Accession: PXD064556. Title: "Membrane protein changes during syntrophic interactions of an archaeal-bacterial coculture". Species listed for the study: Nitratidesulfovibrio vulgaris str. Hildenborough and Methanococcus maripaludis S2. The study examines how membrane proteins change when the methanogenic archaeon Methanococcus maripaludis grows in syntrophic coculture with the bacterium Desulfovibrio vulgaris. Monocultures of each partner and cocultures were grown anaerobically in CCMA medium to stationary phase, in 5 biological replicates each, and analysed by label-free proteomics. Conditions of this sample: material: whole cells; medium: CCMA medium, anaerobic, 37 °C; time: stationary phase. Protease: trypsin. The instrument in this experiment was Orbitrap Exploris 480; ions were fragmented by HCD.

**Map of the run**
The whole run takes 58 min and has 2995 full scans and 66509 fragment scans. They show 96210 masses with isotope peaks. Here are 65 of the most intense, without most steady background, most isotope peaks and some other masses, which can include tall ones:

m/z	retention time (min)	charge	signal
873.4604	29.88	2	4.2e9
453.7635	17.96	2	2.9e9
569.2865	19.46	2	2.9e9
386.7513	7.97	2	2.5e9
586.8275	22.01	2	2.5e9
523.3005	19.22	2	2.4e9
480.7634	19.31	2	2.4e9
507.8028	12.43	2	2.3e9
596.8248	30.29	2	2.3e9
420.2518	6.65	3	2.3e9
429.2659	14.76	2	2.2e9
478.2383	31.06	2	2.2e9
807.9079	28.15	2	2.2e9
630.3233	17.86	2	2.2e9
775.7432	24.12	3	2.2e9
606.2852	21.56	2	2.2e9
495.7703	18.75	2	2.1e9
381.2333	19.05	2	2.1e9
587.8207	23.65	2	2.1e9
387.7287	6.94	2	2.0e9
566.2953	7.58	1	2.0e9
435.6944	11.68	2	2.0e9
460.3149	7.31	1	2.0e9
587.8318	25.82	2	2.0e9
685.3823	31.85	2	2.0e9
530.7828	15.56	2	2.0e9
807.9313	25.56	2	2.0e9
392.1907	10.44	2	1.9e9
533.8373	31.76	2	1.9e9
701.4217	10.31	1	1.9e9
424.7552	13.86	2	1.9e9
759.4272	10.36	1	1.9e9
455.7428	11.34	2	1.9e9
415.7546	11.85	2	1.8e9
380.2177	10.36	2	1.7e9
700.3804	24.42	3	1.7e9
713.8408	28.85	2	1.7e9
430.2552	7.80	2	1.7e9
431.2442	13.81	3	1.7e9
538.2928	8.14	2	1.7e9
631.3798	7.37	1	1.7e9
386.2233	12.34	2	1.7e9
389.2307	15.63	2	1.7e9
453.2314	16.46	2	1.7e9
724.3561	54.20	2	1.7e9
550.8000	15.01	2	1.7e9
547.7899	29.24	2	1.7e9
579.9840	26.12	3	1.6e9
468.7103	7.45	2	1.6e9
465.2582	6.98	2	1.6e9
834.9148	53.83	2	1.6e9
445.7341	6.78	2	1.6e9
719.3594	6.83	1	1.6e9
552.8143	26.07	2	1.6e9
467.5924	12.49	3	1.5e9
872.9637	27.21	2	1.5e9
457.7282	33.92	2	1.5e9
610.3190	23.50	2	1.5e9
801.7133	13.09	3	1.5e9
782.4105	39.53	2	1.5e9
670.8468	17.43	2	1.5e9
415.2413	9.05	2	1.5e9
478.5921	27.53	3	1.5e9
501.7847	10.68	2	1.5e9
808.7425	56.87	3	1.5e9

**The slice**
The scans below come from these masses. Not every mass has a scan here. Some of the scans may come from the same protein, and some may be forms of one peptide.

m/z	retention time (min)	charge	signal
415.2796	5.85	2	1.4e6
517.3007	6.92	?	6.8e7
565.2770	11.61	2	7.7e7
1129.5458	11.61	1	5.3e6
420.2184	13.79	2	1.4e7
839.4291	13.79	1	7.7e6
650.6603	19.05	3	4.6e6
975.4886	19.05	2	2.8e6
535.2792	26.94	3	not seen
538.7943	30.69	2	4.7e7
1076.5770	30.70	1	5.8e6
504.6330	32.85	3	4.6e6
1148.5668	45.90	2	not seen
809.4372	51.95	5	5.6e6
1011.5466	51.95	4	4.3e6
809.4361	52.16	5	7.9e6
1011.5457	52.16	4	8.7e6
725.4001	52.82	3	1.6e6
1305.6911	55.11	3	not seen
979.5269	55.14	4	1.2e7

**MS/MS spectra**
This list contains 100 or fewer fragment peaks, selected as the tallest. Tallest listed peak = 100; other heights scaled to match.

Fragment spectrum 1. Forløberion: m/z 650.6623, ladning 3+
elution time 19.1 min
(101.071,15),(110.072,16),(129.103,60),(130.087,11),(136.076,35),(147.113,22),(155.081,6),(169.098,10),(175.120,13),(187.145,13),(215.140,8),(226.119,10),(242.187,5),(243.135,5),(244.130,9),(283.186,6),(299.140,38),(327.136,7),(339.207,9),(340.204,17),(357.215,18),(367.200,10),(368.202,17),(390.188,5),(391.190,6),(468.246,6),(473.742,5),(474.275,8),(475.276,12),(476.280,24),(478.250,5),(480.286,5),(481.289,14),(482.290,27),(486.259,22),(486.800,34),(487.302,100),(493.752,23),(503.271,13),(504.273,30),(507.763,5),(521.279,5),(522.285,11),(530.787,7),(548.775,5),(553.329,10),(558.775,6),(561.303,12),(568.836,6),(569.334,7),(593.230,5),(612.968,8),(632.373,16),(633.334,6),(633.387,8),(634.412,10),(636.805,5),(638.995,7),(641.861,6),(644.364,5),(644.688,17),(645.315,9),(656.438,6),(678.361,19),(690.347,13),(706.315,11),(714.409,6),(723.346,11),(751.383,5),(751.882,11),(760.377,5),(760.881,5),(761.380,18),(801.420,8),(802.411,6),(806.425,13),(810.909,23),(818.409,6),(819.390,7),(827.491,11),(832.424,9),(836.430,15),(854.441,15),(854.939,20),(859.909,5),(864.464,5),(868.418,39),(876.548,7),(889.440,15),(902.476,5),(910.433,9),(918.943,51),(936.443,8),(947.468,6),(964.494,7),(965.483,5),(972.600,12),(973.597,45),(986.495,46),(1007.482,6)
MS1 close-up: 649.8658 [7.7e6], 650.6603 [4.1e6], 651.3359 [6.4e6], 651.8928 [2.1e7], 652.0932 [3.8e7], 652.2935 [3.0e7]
Likeliest peptide: ITDTSFRDAHQSLMATR, probability 0.98
Source protein: Pyruvate carboxylase subunit B (pycB, Q6M0D1, Methanococcus maripaludis)
Explained peaks: y(16)(2+) at 918.943; y(15)(2+) at 868.418; y(14)(2+) at 810.909; y(6) at 678.361; H immonium at 110.072; Q immonium at 101.071; y(1) at 175.120; y(7) at 806.425; a(2) at 187.145; y(16)-NH3(2+) at 910.433; b(8) at 936.443; b(2) at 215.140; b(9) at 1007.482; y(13)-H2O(2+) at 751.383; y(4) at 478.250; y(15)-NH3(2+) at 859.909; y(13)(2+) iso1 at 760.881; y(9)(2+) at 507.763; y(13)(2+) at 760.377; b(11)(2+) at 636.805
Likely interfering peptide: QSAAHDIIQPGAAESEVAR/3 at m/z 650.66, with y(5) at 561.303; y(6) at 690.347; b(7) at 723.346; y(7) at 761.380; y(8) at 832.424; b(8) at 836.430; y(9) at 889.440; b(9) at 964.494; y(10) at 986.495

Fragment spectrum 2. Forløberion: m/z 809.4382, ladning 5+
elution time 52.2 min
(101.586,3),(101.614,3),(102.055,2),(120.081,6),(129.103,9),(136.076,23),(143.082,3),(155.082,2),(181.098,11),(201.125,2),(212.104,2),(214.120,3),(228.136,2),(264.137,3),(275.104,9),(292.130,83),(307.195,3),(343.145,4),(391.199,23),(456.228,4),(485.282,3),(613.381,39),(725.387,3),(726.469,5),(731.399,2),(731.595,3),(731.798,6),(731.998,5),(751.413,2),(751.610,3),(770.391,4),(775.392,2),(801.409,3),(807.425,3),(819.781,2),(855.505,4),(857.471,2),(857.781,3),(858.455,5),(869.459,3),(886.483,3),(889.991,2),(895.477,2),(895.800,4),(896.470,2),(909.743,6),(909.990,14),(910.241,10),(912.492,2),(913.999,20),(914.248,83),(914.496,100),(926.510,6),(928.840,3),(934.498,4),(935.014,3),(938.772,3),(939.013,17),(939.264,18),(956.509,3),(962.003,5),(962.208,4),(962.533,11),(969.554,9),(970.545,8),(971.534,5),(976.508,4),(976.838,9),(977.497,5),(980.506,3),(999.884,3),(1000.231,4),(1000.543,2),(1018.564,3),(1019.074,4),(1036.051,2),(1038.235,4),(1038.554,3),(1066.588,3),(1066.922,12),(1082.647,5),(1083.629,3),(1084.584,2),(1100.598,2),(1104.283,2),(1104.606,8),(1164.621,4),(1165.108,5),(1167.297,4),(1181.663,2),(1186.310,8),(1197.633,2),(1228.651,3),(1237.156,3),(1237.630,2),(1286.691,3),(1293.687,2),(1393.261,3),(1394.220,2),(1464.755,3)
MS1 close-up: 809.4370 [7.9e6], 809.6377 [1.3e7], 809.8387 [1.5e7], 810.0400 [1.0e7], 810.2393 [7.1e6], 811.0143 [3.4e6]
Likeliest peptide: YQVPGGMLSNLVSQLKEQGALDKFEEVLNEIPNVRK, probability 0.90
Source protein: Pyruvate carboxylase subunit B (pycB, Q6M0D1, Methanococcus maripaludis)
Explained peaks: b(2) at 292.130; y(5) at 613.381; b(3) at 391.199; Y immonium at 136.076; b(17)-H2O(2+) at 913.999; y(28)(3+) iso1 at 1066.922; y(1)-H2O at 129.103; b(2)-NH3 at 275.104; y(8) at 969.554; y(33)(5+) iso2 at 731.798; F immonium at 120.081; b(16)(2+) at 858.455; y(9) at 1082.647; y(6) at 726.469; b(22)(2+) at 1165.108; y(33)(5+) iso3 at 731.998; int(PGGM) at 343.145; int(PGGML) at 456.228; y(7) at 855.505; y(20)(2+) at 1164.621; y(8)(2+) at 485.282; y(5)(2+) at 307.195; y(24)(3+) at 928.840; y(28)(3+) at 1066.588; y(33)(5+) iso1 at 731.595; a(2) at 264.137; y(21)(2+) at 1228.651; y(33)(5+) at 731.399; y(18)(2+) at 1036.051; y(29)(3+) at 1104.283; E immonium at 102.055; int(PGG) at 212.104; b(23)(3+) at 819.781; b(24)-H2O(2+) at 1293.687

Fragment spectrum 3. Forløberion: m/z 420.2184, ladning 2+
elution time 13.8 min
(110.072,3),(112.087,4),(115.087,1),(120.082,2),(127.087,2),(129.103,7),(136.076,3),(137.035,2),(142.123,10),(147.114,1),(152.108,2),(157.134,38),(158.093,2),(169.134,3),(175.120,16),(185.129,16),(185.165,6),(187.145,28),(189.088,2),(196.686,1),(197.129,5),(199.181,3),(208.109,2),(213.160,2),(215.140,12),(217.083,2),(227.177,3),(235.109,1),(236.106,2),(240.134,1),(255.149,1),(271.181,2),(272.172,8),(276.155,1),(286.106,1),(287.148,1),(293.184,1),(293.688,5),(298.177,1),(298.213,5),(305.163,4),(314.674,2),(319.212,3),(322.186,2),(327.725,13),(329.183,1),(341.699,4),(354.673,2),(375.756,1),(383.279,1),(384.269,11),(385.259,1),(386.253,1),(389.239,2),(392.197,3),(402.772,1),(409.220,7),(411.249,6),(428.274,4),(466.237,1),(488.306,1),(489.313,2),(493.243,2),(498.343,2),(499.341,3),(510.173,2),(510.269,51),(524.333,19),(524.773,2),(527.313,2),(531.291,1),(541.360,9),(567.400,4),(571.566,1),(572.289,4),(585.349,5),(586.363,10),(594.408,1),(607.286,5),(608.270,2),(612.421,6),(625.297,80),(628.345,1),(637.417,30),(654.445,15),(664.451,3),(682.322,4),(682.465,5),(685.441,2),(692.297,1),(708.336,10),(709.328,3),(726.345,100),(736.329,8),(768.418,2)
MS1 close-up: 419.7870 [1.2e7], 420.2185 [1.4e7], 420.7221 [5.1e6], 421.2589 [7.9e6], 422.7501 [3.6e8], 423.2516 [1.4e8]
Likeliest peptide: ITDTSFR, probability 0.99
Source protein: Pyruvate carboxylase subunit B (pycB, Q6M0D1, Methanococcus maripaludis)
Explained peaks: y(6) at 726.345; y(5) at 625.297; y(4) at 510.269; a(2) at 187.145; y(1) at 175.120; b(2) at 215.140; y(6)-H2O at 708.336; y(3) at 409.220; b(2)-H2O at 197.129; y(5)-H2O at 607.286; y(2)-NH3 at 305.163; R-NH3 immonium at 112.087; y(3)-NH3 at 392.197; int(TD) at 217.083; y(1)-NH3 at 158.093; F immonium at 120.082; y(5)-NH3 at 608.270; y(2) at 322.186; y(6)-H2O(2+) at 354.673; int(TS) at 189.088; y(4)-NH3 at 493.243; int(SF) at 235.109
Likely interfering peptide: AILLRPR/2 at m/z 419.79, with b(2) at 185.129; y(2) at 272.172; b(3) at 298.213; y(3) at 428.274; y(4) at 541.360; b(5) at 567.400; y(5) at 654.445; b(6) at 664.451

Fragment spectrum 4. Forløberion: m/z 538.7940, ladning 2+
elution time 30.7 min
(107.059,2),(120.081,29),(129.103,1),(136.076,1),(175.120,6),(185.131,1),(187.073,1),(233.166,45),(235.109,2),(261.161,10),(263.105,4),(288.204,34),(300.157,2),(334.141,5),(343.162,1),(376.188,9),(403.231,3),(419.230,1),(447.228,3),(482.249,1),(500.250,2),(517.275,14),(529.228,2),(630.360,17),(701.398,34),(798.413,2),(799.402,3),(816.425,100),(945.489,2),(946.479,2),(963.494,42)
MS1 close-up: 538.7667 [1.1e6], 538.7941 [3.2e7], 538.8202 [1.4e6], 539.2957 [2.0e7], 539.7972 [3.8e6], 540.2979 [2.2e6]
Likeliest peptide: IFDALNDIR, probability 0.99
Source protein: Pyruvate carboxylase subunit B (pycB, Q6M0D1, Methanococcus maripaludis)
Explained peaks: y(7) at 816.425; a(2) at 233.166; y(8) at 963.494; y(6) at 701.398; y(2) at 288.204; F immonium at 120.081; y(5) at 630.360; y(4) at 517.275; b(2) at 261.161; b(3) at 376.188; y(1) at 175.120; int(FDA) at 334.141; int(FD) at 263.105; y(7)-NH3 at 799.402; y(3) at 403.231; b(4) at 447.228; int(FD-CO) at 235.109; y(8)-H2O at 945.489; y(4)-NH3 at 500.250; y(7)-H2O at 798.413; int(DAL) at 300.157; int(LND) at 343.162; y(8)(2+) at 482.249; a(4) at 419.230; int(DA) at 187.073; int(AL) at 185.131

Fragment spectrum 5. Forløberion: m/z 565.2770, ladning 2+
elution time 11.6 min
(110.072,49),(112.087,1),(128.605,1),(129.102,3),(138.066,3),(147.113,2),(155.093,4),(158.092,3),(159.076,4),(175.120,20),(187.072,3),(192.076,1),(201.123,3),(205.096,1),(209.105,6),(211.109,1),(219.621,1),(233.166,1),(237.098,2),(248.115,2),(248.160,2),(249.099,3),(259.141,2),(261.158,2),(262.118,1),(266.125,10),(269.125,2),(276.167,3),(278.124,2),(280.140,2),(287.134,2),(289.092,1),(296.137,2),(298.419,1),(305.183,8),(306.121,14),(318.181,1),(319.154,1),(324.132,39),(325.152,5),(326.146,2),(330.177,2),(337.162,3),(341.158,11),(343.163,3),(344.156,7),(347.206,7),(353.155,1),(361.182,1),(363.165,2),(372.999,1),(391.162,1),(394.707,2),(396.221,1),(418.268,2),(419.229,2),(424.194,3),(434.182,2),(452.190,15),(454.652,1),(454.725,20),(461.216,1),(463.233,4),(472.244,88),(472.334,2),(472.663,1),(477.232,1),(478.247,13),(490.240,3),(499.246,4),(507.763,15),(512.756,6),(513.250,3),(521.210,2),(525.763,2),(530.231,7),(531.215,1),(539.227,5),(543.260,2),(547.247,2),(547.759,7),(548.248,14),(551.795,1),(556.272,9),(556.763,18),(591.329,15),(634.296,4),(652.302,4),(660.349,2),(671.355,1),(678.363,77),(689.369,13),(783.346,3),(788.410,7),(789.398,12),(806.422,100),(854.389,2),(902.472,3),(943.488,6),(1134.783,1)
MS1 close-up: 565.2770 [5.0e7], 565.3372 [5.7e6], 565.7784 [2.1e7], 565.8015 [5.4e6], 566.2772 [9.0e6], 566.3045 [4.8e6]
Relative to scan 1, this peptide measures about 820.43 Da lighter. Shared peaks include scan 1's y(1), y(4), y(6), y(7) and y(9)(2+).
Likeliest peptide: DAHQSLMATR, probability 0.99
Source protein: Pyruvate carboxylase subunit B (pycB, Q6M0D1, Methanococcus maripaludis)
Explained peaks: y(7) at 806.422; y(8)(2+) at 472.244; y(6) at 678.363; H immonium at 110.072; b(3) at 324.132; y(1) at 175.120; prec-NH3(2+) at 556.763; y(5) at 591.329; y(9)(2+) at 507.763; b(4) at 452.190; b(3)-H2O at 306.121; y(4) at 478.247; y(7)-NH3 at 789.398; int(HQ) at 266.125; prec-H2O(2+) at 556.272; y(7)-H2O at 788.410; y(3) at 347.206; y(8) at 943.488; int(AH) at 209.105; b(5) at 539.227; a(2) at 159.076; y(9)-NH3(2+) at 499.246; y(8)-H2O(2+) at 463.233; b(6)-H2O at 634.296; b(6) at 652.302; int(SL) at 201.123; b(7) at 783.346; y(2) at 276.167; b(2) at 187.072; y(1)-NH3 at 158.092; a(4) at 424.194; int(AHQ) at 337.162; y(2)-NH3 at 259.141; y(3)-NH3 at 330.177; b(8) at 854.389; y(7)-H2O(2+) at 394.707; y(6)-H2O at 660.349; b(5)-H2O at 521.210; a(3) at 296.137; b(4)-H2O at 434.182; R-NH3 immonium at 112.087; int(HQS) at 353.155; y(4)-NH3 at 461.216

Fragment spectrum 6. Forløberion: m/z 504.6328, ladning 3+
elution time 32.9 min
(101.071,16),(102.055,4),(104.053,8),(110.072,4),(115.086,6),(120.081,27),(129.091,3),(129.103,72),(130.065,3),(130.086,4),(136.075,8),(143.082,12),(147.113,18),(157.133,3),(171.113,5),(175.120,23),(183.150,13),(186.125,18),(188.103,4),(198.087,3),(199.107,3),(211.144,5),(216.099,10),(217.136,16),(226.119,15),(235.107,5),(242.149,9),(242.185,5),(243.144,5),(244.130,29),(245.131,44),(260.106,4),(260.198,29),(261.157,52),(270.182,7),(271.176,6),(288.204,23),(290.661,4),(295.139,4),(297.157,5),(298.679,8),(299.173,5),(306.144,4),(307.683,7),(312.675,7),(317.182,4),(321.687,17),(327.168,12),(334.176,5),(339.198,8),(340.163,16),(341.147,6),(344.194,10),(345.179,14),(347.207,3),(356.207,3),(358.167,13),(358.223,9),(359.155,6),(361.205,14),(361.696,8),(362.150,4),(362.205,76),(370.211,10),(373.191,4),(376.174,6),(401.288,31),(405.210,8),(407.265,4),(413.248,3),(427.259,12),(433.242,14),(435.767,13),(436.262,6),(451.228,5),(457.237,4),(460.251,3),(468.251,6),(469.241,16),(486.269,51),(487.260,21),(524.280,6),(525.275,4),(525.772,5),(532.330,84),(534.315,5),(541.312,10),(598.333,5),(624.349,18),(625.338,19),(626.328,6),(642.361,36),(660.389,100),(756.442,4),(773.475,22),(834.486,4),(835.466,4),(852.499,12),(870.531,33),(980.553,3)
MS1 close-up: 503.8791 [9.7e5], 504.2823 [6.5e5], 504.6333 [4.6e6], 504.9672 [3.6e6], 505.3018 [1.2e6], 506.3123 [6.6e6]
Likeliest peptide: GKIQNTPLQMLLR, probability 0.99
Source protein: Pyruvate carboxylase subunit B (pycB, Q6M0D1, Methanococcus maripaludis)
Explained peaks: y(5) at 660.389; y(4) at 532.330; b(6) at 642.361; y(7) at 870.531; y(3) at 401.288; y(1) at 175.120; y(2) at 288.204; y(6) at 773.475; b(6)-NH3 at 625.338; b(6)-H2O at 624.349; b(2) at 186.125; b(6)(2+) at 321.687; Q immonium at 101.071; b(7)-H2O(2+) at 361.205; y(7)(2+) at 435.767; b(8) at 852.499; b(7)(2+) at 370.211; b(5) at 541.312; b(7)-NH3(2+) at 361.696; M immonium at 104.053; b(6)-H2O(2+) at 312.675; b(5)-NH3 at 524.280; y(2)-NH3 at 271.176; y(10)-H2O(2+) at 598.333; int(LQM) at 373.191; y(6)-NH3 at 756.442; b(8)-H2O at 834.486; b(8)-NH3 at 835.466; b(9) at 980.553

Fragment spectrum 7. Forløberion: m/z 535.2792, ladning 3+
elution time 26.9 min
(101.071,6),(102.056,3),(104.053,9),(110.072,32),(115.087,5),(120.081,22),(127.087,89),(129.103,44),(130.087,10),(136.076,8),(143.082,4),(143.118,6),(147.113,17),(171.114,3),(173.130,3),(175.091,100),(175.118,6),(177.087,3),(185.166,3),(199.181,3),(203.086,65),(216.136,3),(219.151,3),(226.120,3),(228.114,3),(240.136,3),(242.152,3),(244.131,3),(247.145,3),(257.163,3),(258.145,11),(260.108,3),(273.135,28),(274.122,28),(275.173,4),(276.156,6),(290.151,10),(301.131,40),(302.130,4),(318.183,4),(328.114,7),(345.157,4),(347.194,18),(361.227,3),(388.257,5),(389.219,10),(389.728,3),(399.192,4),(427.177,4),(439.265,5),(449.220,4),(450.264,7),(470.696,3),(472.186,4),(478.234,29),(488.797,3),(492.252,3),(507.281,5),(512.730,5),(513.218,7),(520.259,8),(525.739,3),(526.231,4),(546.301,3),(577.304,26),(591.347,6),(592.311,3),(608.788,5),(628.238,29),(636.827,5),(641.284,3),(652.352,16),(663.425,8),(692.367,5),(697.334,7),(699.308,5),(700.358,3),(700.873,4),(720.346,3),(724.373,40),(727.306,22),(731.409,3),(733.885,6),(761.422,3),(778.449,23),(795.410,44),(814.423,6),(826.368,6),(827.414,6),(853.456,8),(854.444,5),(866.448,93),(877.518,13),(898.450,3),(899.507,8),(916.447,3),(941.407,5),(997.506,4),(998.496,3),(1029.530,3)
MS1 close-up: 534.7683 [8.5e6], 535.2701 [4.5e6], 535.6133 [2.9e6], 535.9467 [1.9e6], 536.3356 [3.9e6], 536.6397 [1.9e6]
Likeliest peptide: HYPDDVVDKFIQK, probability 0.99
Source protein: Pyruvate carboxylase subunit B (pycB, Q6M0D1, Methanococcus maripaludis)
Explained peaks: y(1)-H2O at 129.103; b(2) at 301.131; H immonium at 110.072; b(5) at 628.238; a(2) at 273.135; y(6) at 778.449; F immonium at 120.081; b(6) at 727.306; y(1) at 147.113; y(11)(2+) at 652.352; y(7) at 877.518; y(2)-NH3 at 258.145; y(1)-NH3 at 130.087; int(FIQ) at 389.219; y(5) at 663.425; Y immonium at 136.076; int(PDD) at 328.114; y(12)(2+) at 733.885; b(7) at 826.368; Q immonium at 101.071; y(3) at 388.257; b(8) at 941.407; y(7)(2+) at 439.265; b(10)(2+) at 608.788; a(6) at 699.308; y(2) at 275.173; y(2)-H2O at 257.163; y(8)(2+) at 488.797; y(6)(2+) at 389.728; y(6)-NH3 at 761.422; int(PDDVVD) at 641.284
Likely interfering peptide: AMAAFVMAEK/2 at m/z 534.77, with b(2) at 203.086; b(3) at 274.122; y(2) at 276.156; y(3) at 347.194; y(4) at 478.234; y(5) at 577.304; y(6) at 724.373; y(7) at 795.410; y(8) at 866.448

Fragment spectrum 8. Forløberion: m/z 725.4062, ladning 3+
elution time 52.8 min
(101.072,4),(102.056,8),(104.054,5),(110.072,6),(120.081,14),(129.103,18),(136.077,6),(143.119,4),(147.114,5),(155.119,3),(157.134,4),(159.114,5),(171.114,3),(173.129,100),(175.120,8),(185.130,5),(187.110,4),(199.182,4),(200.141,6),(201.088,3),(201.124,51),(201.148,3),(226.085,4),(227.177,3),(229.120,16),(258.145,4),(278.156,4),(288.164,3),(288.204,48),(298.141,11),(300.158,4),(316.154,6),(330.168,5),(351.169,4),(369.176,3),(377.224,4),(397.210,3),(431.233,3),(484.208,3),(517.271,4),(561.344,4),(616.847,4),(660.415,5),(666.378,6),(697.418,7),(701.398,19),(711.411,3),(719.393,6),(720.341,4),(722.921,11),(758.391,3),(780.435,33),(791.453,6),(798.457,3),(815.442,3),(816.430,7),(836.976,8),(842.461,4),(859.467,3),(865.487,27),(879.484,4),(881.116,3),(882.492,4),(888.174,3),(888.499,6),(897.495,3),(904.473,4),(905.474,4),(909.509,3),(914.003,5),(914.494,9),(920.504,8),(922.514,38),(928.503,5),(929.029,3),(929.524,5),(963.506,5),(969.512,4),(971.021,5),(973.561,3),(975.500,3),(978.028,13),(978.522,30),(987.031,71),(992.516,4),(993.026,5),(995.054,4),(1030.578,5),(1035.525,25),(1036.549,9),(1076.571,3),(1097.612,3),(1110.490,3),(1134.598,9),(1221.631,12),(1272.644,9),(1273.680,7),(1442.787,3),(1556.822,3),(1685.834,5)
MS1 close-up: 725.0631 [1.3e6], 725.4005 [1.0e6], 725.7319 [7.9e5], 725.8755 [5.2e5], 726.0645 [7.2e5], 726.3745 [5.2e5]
Likeliest peptide: SIENGIDIVRIFDALNDIR via the M+1 peak, probability 0.90
Source protein: Pyruvate carboxylase subunit B (pycB, Q6M0D1, Methanococcus maripaludis)
Explained peaks: a(2) at 173.129; y(17)(2+) at 987.031; b(2) at 201.124; y(2) at 288.204; y(16)(2+) at 922.514; y(13)(2+) at 780.435; y(17)-NH3(2+) at 978.522; y(15)(2+) at 865.487; y(6) at 701.398; int(ID) at 229.120; F immonium at 120.081; y(17)-H2O(2+) at 978.028; y(12)(2+) at 722.921; y(14)(2+) at 836.976; y(1) at 175.120; E immonium at 102.056; y(7) at 816.430; y(11)(2+) at 666.378; prec-NH3(3+) at 719.393; y(16)-NH3(2+) at 914.003; int(AL) at 185.130; b(3) at 330.168; y(10)(2+) at 616.847; int(GI-CO) at 143.119; y(4) at 517.271; int(DAL) at 300.158; int(AL-CO) at 157.134; int(GI) at 171.114; y(9) at 1076.571; b(5)-NH3 at 484.208

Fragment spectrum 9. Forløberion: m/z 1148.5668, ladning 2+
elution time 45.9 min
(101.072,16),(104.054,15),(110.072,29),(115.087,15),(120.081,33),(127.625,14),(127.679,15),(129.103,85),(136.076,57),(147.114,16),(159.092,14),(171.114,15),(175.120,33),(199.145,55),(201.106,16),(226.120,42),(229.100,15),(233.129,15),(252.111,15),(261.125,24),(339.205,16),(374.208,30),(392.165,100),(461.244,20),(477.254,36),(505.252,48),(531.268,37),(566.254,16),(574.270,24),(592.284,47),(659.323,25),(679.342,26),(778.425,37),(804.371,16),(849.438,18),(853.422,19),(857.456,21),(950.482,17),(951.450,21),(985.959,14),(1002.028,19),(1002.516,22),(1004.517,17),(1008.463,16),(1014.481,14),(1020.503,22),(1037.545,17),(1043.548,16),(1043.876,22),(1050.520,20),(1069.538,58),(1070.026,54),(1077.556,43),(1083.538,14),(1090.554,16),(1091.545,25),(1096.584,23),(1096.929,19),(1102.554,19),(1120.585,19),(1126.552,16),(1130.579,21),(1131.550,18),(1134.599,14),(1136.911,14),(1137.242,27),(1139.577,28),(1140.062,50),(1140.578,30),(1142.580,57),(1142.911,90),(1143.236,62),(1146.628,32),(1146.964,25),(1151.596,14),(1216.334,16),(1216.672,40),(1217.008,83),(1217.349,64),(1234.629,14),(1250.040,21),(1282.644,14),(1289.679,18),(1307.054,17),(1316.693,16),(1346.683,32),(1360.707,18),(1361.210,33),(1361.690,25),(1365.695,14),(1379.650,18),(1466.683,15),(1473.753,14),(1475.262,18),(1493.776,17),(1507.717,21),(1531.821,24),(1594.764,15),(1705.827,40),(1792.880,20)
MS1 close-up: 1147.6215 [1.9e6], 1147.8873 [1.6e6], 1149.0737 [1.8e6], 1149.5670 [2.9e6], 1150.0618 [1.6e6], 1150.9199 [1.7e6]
Likeliest peptide: unknown

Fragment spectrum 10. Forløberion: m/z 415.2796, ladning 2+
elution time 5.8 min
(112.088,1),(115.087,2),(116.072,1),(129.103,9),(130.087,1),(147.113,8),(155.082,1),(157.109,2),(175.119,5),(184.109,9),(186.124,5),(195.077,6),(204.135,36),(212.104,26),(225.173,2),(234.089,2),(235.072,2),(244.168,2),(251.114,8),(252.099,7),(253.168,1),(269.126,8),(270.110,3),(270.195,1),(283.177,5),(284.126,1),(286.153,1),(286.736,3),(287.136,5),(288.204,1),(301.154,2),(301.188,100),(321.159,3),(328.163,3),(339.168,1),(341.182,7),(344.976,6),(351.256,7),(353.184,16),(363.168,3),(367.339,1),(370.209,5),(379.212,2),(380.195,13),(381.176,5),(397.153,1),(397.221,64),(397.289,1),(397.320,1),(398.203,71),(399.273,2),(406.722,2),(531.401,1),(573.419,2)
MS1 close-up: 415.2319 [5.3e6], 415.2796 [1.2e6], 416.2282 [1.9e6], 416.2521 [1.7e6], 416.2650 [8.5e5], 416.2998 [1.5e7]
Likeliest peptide: no confident match

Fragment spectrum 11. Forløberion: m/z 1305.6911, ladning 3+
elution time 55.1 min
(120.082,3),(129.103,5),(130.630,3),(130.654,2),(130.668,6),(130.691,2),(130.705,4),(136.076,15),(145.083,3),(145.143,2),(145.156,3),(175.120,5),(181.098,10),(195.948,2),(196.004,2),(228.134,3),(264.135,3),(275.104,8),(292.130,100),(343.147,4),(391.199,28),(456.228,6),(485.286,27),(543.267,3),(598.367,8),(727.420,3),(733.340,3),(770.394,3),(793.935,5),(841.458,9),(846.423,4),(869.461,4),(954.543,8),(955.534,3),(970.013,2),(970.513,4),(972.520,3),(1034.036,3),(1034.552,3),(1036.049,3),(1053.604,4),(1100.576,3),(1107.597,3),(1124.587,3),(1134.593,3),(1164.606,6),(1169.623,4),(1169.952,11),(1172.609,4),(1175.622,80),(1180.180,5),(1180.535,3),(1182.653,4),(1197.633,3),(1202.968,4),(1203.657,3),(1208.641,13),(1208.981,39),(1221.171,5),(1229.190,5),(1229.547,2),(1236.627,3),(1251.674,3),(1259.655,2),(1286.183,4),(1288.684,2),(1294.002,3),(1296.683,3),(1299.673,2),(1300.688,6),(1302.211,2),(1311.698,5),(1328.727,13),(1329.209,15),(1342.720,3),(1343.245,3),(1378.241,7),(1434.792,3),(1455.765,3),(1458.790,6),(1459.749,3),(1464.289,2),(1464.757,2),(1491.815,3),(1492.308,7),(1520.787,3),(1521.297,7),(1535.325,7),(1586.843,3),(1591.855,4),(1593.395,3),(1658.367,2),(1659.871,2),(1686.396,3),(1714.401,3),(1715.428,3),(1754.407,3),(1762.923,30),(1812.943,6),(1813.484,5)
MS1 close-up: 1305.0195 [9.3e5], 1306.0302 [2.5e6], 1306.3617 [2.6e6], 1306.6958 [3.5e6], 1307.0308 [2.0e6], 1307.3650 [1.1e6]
Relative to scan 2, this peptide measures about 128.10 Da lighter. Shared peaks include that scan's b(2) and b(3). Shifted by that mass: that scan's y(5) to 485.286 (y(4) here), y(6) to 598.367 (y(5) here), y(7) to 727.420 (y(6) here), y(8) to 841.458 (y(7) here), y(9) to 954.543 (y(8) here).
Likeliest peptide: YQVPGGMLSNLVSQLKEQGALDKFEEVLNEIPNVR, probability 0.99
Source protein: Pyruvate carboxylase subunit B (pycB, Q6M0D1, Methanococcus maripaludis)
Explained peaks: b(2) at 292.130; y(32)(3+) at 1175.622; y(33)(3+) iso1 at 1208.981; y(32)(2+) at 1762.923; b(3) at 391.199; y(4) at 485.286; Y immonium at 136.076; y(23)(2+) at 1328.727; y(33)(3+) at 1208.641; y(7) at 841.458; b(2)-NH3 at 275.104; y(5) at 598.367; y(8) at 954.543; y(27)(2+) at 1535.325; y(24)(2+) at 1378.241; y(26)(2+) iso1 at 1492.308; b(33)-NH3(2+) at 1812.943; y(12) at 1458.790; y(20)(2+) at 1164.606; int(PGGML) at 456.228; y(11) at 1311.698; y(21)(2+) at 1221.171; y(1) at 175.120; y(13)(2+) at 793.935; y(28)(2+) at 1591.855; int(PGGM) at 343.147; y(9) at 1053.604; y(10) at 1182.653; b(8) at 846.423; y(6) at 727.420; y(25)(2+) at 1434.792; b(7) at 733.340; int(PGGMLS) at 543.267; y(19)(2+) at 1100.576; y(13) at 1586.843; F immonium at 120.082; y(26)(2+) at 1491.815; a(2) at 264.135; y(31)(2+) at 1714.401; y(18)(2+) at 1036.049; int(QV) at 228.134; y(32)-NH3(2+) at 1754.407; b(21)(2+) at 1107.597; b(12) at 1259.655; prec-H2O(3+) at 1299.673

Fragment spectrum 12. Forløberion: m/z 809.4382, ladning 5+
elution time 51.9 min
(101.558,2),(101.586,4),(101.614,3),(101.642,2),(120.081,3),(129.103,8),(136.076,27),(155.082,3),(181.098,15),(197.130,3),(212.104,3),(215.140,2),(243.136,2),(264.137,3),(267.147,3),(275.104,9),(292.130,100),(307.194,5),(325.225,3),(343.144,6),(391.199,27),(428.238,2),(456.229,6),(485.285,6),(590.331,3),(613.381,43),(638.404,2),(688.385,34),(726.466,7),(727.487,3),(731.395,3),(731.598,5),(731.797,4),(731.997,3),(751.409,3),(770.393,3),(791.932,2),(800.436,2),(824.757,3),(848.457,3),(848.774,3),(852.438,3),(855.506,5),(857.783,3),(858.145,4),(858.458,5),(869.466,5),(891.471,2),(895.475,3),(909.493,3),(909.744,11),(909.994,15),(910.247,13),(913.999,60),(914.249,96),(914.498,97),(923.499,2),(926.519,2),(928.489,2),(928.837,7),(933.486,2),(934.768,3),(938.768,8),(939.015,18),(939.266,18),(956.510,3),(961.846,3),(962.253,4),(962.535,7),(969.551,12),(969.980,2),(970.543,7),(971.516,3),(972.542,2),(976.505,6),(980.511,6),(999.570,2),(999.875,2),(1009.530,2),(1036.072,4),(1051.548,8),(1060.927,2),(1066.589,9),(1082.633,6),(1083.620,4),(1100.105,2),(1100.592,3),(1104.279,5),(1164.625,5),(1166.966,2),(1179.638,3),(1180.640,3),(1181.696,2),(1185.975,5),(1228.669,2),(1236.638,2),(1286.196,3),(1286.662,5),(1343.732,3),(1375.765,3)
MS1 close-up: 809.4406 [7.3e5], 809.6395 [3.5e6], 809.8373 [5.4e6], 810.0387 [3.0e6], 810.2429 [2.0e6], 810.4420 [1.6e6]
The same precursor as scan 2 and at about the same time. The peaks in common include that scan's y(9), y(18)(2+), y(20)(2+), y(21)(2+), y(24)(3+), y(28)(3+), y(29)(3+) and y(33)(5+).
Likeliest peptide: YQVPGGMLSNLVSQLKEQGALDKFEEVLNEIPNVRK, probability 0.99
Source protein: Pyruvate carboxylase subunit B (pycB, Q6M0D1, Methanococcus maripaludis)
Explained peaks: b(2) at 292.130; b(17)-H2O(2+) iso1 at 914.498; b(17)-H2O(2+) at 913.999; y(5) at 613.381; b(3) at 391.199; Y immonium at 136.076; y(8) at 969.551; b(2)-NH3 at 275.104; y(28)(3+) at 1066.589; y(1)-H2O at 129.103; y(24)(3+) at 928.837; y(6) at 726.466; y(9) at 1082.633; int(PGGML) at 456.229; int(PGGM) at 343.144; y(8)(2+) at 485.285; b(16)(2+) at 858.458; y(33)(5+) iso1 at 731.598; y(7) at 855.506; y(20)(2+) at 1164.625; y(5)(2+) at 307.194; y(32)(3+) at 1185.975; y(29)(3+) at 1104.279; y(18)(2+) at 1036.072; y(33)(5+) iso2 at 731.797; y(25)(3+) at 961.846; y(33)(5+) iso3 at 731.997; y(33)(5+) at 731.395; a(2) at 264.137; int(PGG) at 212.104; F immonium at 120.081; y(21)(2+) at 1228.669; y(26)(3+) at 999.570; y(19)(2+) at 1100.105; y(31)(3+) at 1166.966; y(10) at 1181.696

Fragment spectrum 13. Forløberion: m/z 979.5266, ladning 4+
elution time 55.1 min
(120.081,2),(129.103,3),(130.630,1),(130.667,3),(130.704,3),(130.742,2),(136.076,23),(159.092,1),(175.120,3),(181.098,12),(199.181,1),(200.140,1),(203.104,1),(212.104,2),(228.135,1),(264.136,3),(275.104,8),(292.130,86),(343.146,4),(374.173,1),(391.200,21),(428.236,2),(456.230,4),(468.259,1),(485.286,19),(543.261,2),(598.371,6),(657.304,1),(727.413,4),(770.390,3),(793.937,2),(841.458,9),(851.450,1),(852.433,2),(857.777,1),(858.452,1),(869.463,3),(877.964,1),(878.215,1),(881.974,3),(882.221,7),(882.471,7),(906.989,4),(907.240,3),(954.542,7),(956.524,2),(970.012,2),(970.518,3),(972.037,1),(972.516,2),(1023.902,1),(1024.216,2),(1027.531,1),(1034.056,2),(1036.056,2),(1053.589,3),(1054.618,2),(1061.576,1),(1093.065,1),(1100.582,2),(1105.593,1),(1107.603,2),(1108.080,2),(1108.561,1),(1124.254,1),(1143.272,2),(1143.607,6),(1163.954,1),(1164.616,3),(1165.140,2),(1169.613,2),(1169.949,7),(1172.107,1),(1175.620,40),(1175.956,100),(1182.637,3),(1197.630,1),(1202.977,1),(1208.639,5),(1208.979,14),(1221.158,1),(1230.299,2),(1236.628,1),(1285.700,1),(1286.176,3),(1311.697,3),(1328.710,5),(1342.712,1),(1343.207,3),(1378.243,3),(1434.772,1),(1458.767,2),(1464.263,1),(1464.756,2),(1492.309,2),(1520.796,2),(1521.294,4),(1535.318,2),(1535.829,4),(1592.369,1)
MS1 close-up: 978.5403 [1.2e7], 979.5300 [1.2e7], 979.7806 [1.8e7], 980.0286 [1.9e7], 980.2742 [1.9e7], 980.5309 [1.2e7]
Same neutral mass as scan 11, in a different charge state and at about the same time. Shared peaks include scan 11's y(20)(2+), y(21)(2+), y(23)(2+), y(24)(2+), y(25)(2+), y(27)(2+), y(32)(3+) and y(33)(3+).
Likeliest peptide: YQVPGGMLSNLVSQLKEQGALDKFEEVLNEIPNVR, probability 0.90
Source protein: Pyruvate carboxylase subunit B (pycB, Q6M0D1, Methanococcus maripaludis)
Explained peaks: y(32)(3+) iso1 at 1175.956; b(2) at 292.130; y(32)(3+) at 1175.620; Y immonium at 136.076; b(3) at 391.200; y(4) at 485.286; y(33)(3+) iso1 at 1208.979; y(7) at 841.458; b(2)-NH3 at 275.104; y(32)(4+) iso1 at 882.221; y(8) at 954.542; y(32)(4+) iso2 at 882.471; y(31)(3+) iso1 at 1143.607; y(5) at 598.371; y(33)(3+) at 1208.639; y(23)(2+) at 1328.710; y(27)(2+) iso1 at 1535.829; int(PGGML) at 456.230; y(6) at 727.413; int(PGGM) at 343.146; y(10) at 1182.637; y(20)(2+) at 1164.616; y(32)(4+) at 881.974; y(24)(2+) at 1378.243; y(1) at 175.120; y(11) at 1311.697; a(2) at 264.136; y(13)(2+) at 793.937; F immonium at 120.081; y(19)(2+) at 1100.582; y(31)(3+) at 1143.272; y(12) at 1458.767; b(21)(2+) at 1107.603; int(PN) at 212.104; int(PGGMLS) at 543.261; y(27)(2+) at 1535.318; y(18)(2+) at 1036.056; y(28)(3+) at 1061.576; y(21)(2+) at 1221.158; y(30)(3+) at 1124.254; int(QV-CO) at 200.140; y(14)(2+) at 851.450; b(3)-NH3 at 374.173; y(25)(2+) at 1434.772; y(4)-NH3 at 468.259; int(QV) at 228.135; y(18)-NH3(2+) at 1027.531

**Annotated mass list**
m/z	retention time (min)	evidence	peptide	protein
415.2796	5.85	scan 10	unknown	-
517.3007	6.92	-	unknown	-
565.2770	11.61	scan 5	DAHQSLMATR	pycB
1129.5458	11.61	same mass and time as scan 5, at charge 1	DAHQSLMATR	pycB
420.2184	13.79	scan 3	ITDTSFR	pycB
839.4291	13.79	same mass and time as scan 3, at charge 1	ITDTSFR	pycB
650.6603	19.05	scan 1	ITDTSFRDAHQSLMATR	pycB
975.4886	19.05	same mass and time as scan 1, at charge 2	ITDTSFRDAHQSLMATR	pycB
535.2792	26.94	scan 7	HYPDDVVDKFIQK	pycB
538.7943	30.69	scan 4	IFDALNDIR	pycB
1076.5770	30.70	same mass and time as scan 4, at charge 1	IFDALNDIR	pycB
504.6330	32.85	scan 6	GKIQNTPLQMLLR	pycB
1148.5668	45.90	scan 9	unknown	-
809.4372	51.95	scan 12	YQVPGGMLSNLVSQLKEQGALDKFEEVLNEIPNVRK	pycB
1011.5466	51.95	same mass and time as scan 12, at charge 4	YQVPGGMLSNLVSQLKEQGALDKFEEVLNEIPNVRK	pycB
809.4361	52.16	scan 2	YQVPGGMLSNLVSQLKEQGALDKFEEVLNEIPNVRK	pycB
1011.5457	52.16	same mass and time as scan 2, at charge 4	YQVPGGMLSNLVSQLKEQGALDKFEEVLNEIPNVRK	pycB
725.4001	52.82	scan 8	SIENGIDIVRIFDALNDIR via the M+1 peak	pycB
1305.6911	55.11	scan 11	YQVPGGMLSNLVSQLKEQGALDKFEEVLNEIPNVR	pycB
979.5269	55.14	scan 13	YQVPGGMLSNLVSQLKEQGALDKFEEVLNEIPNVR	pycB

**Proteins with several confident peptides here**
- Scans 1, 2, 3, 4, 5, 6, 7, 8, 11, 12 and 13: 9 peptides of Pyruvate carboxylase subunit B (pycB, Q6M0D1, Methanococcus maripaludis). These scans cover residues 4-20, 69-81, 90-121 and 293-328 of its 569 residues.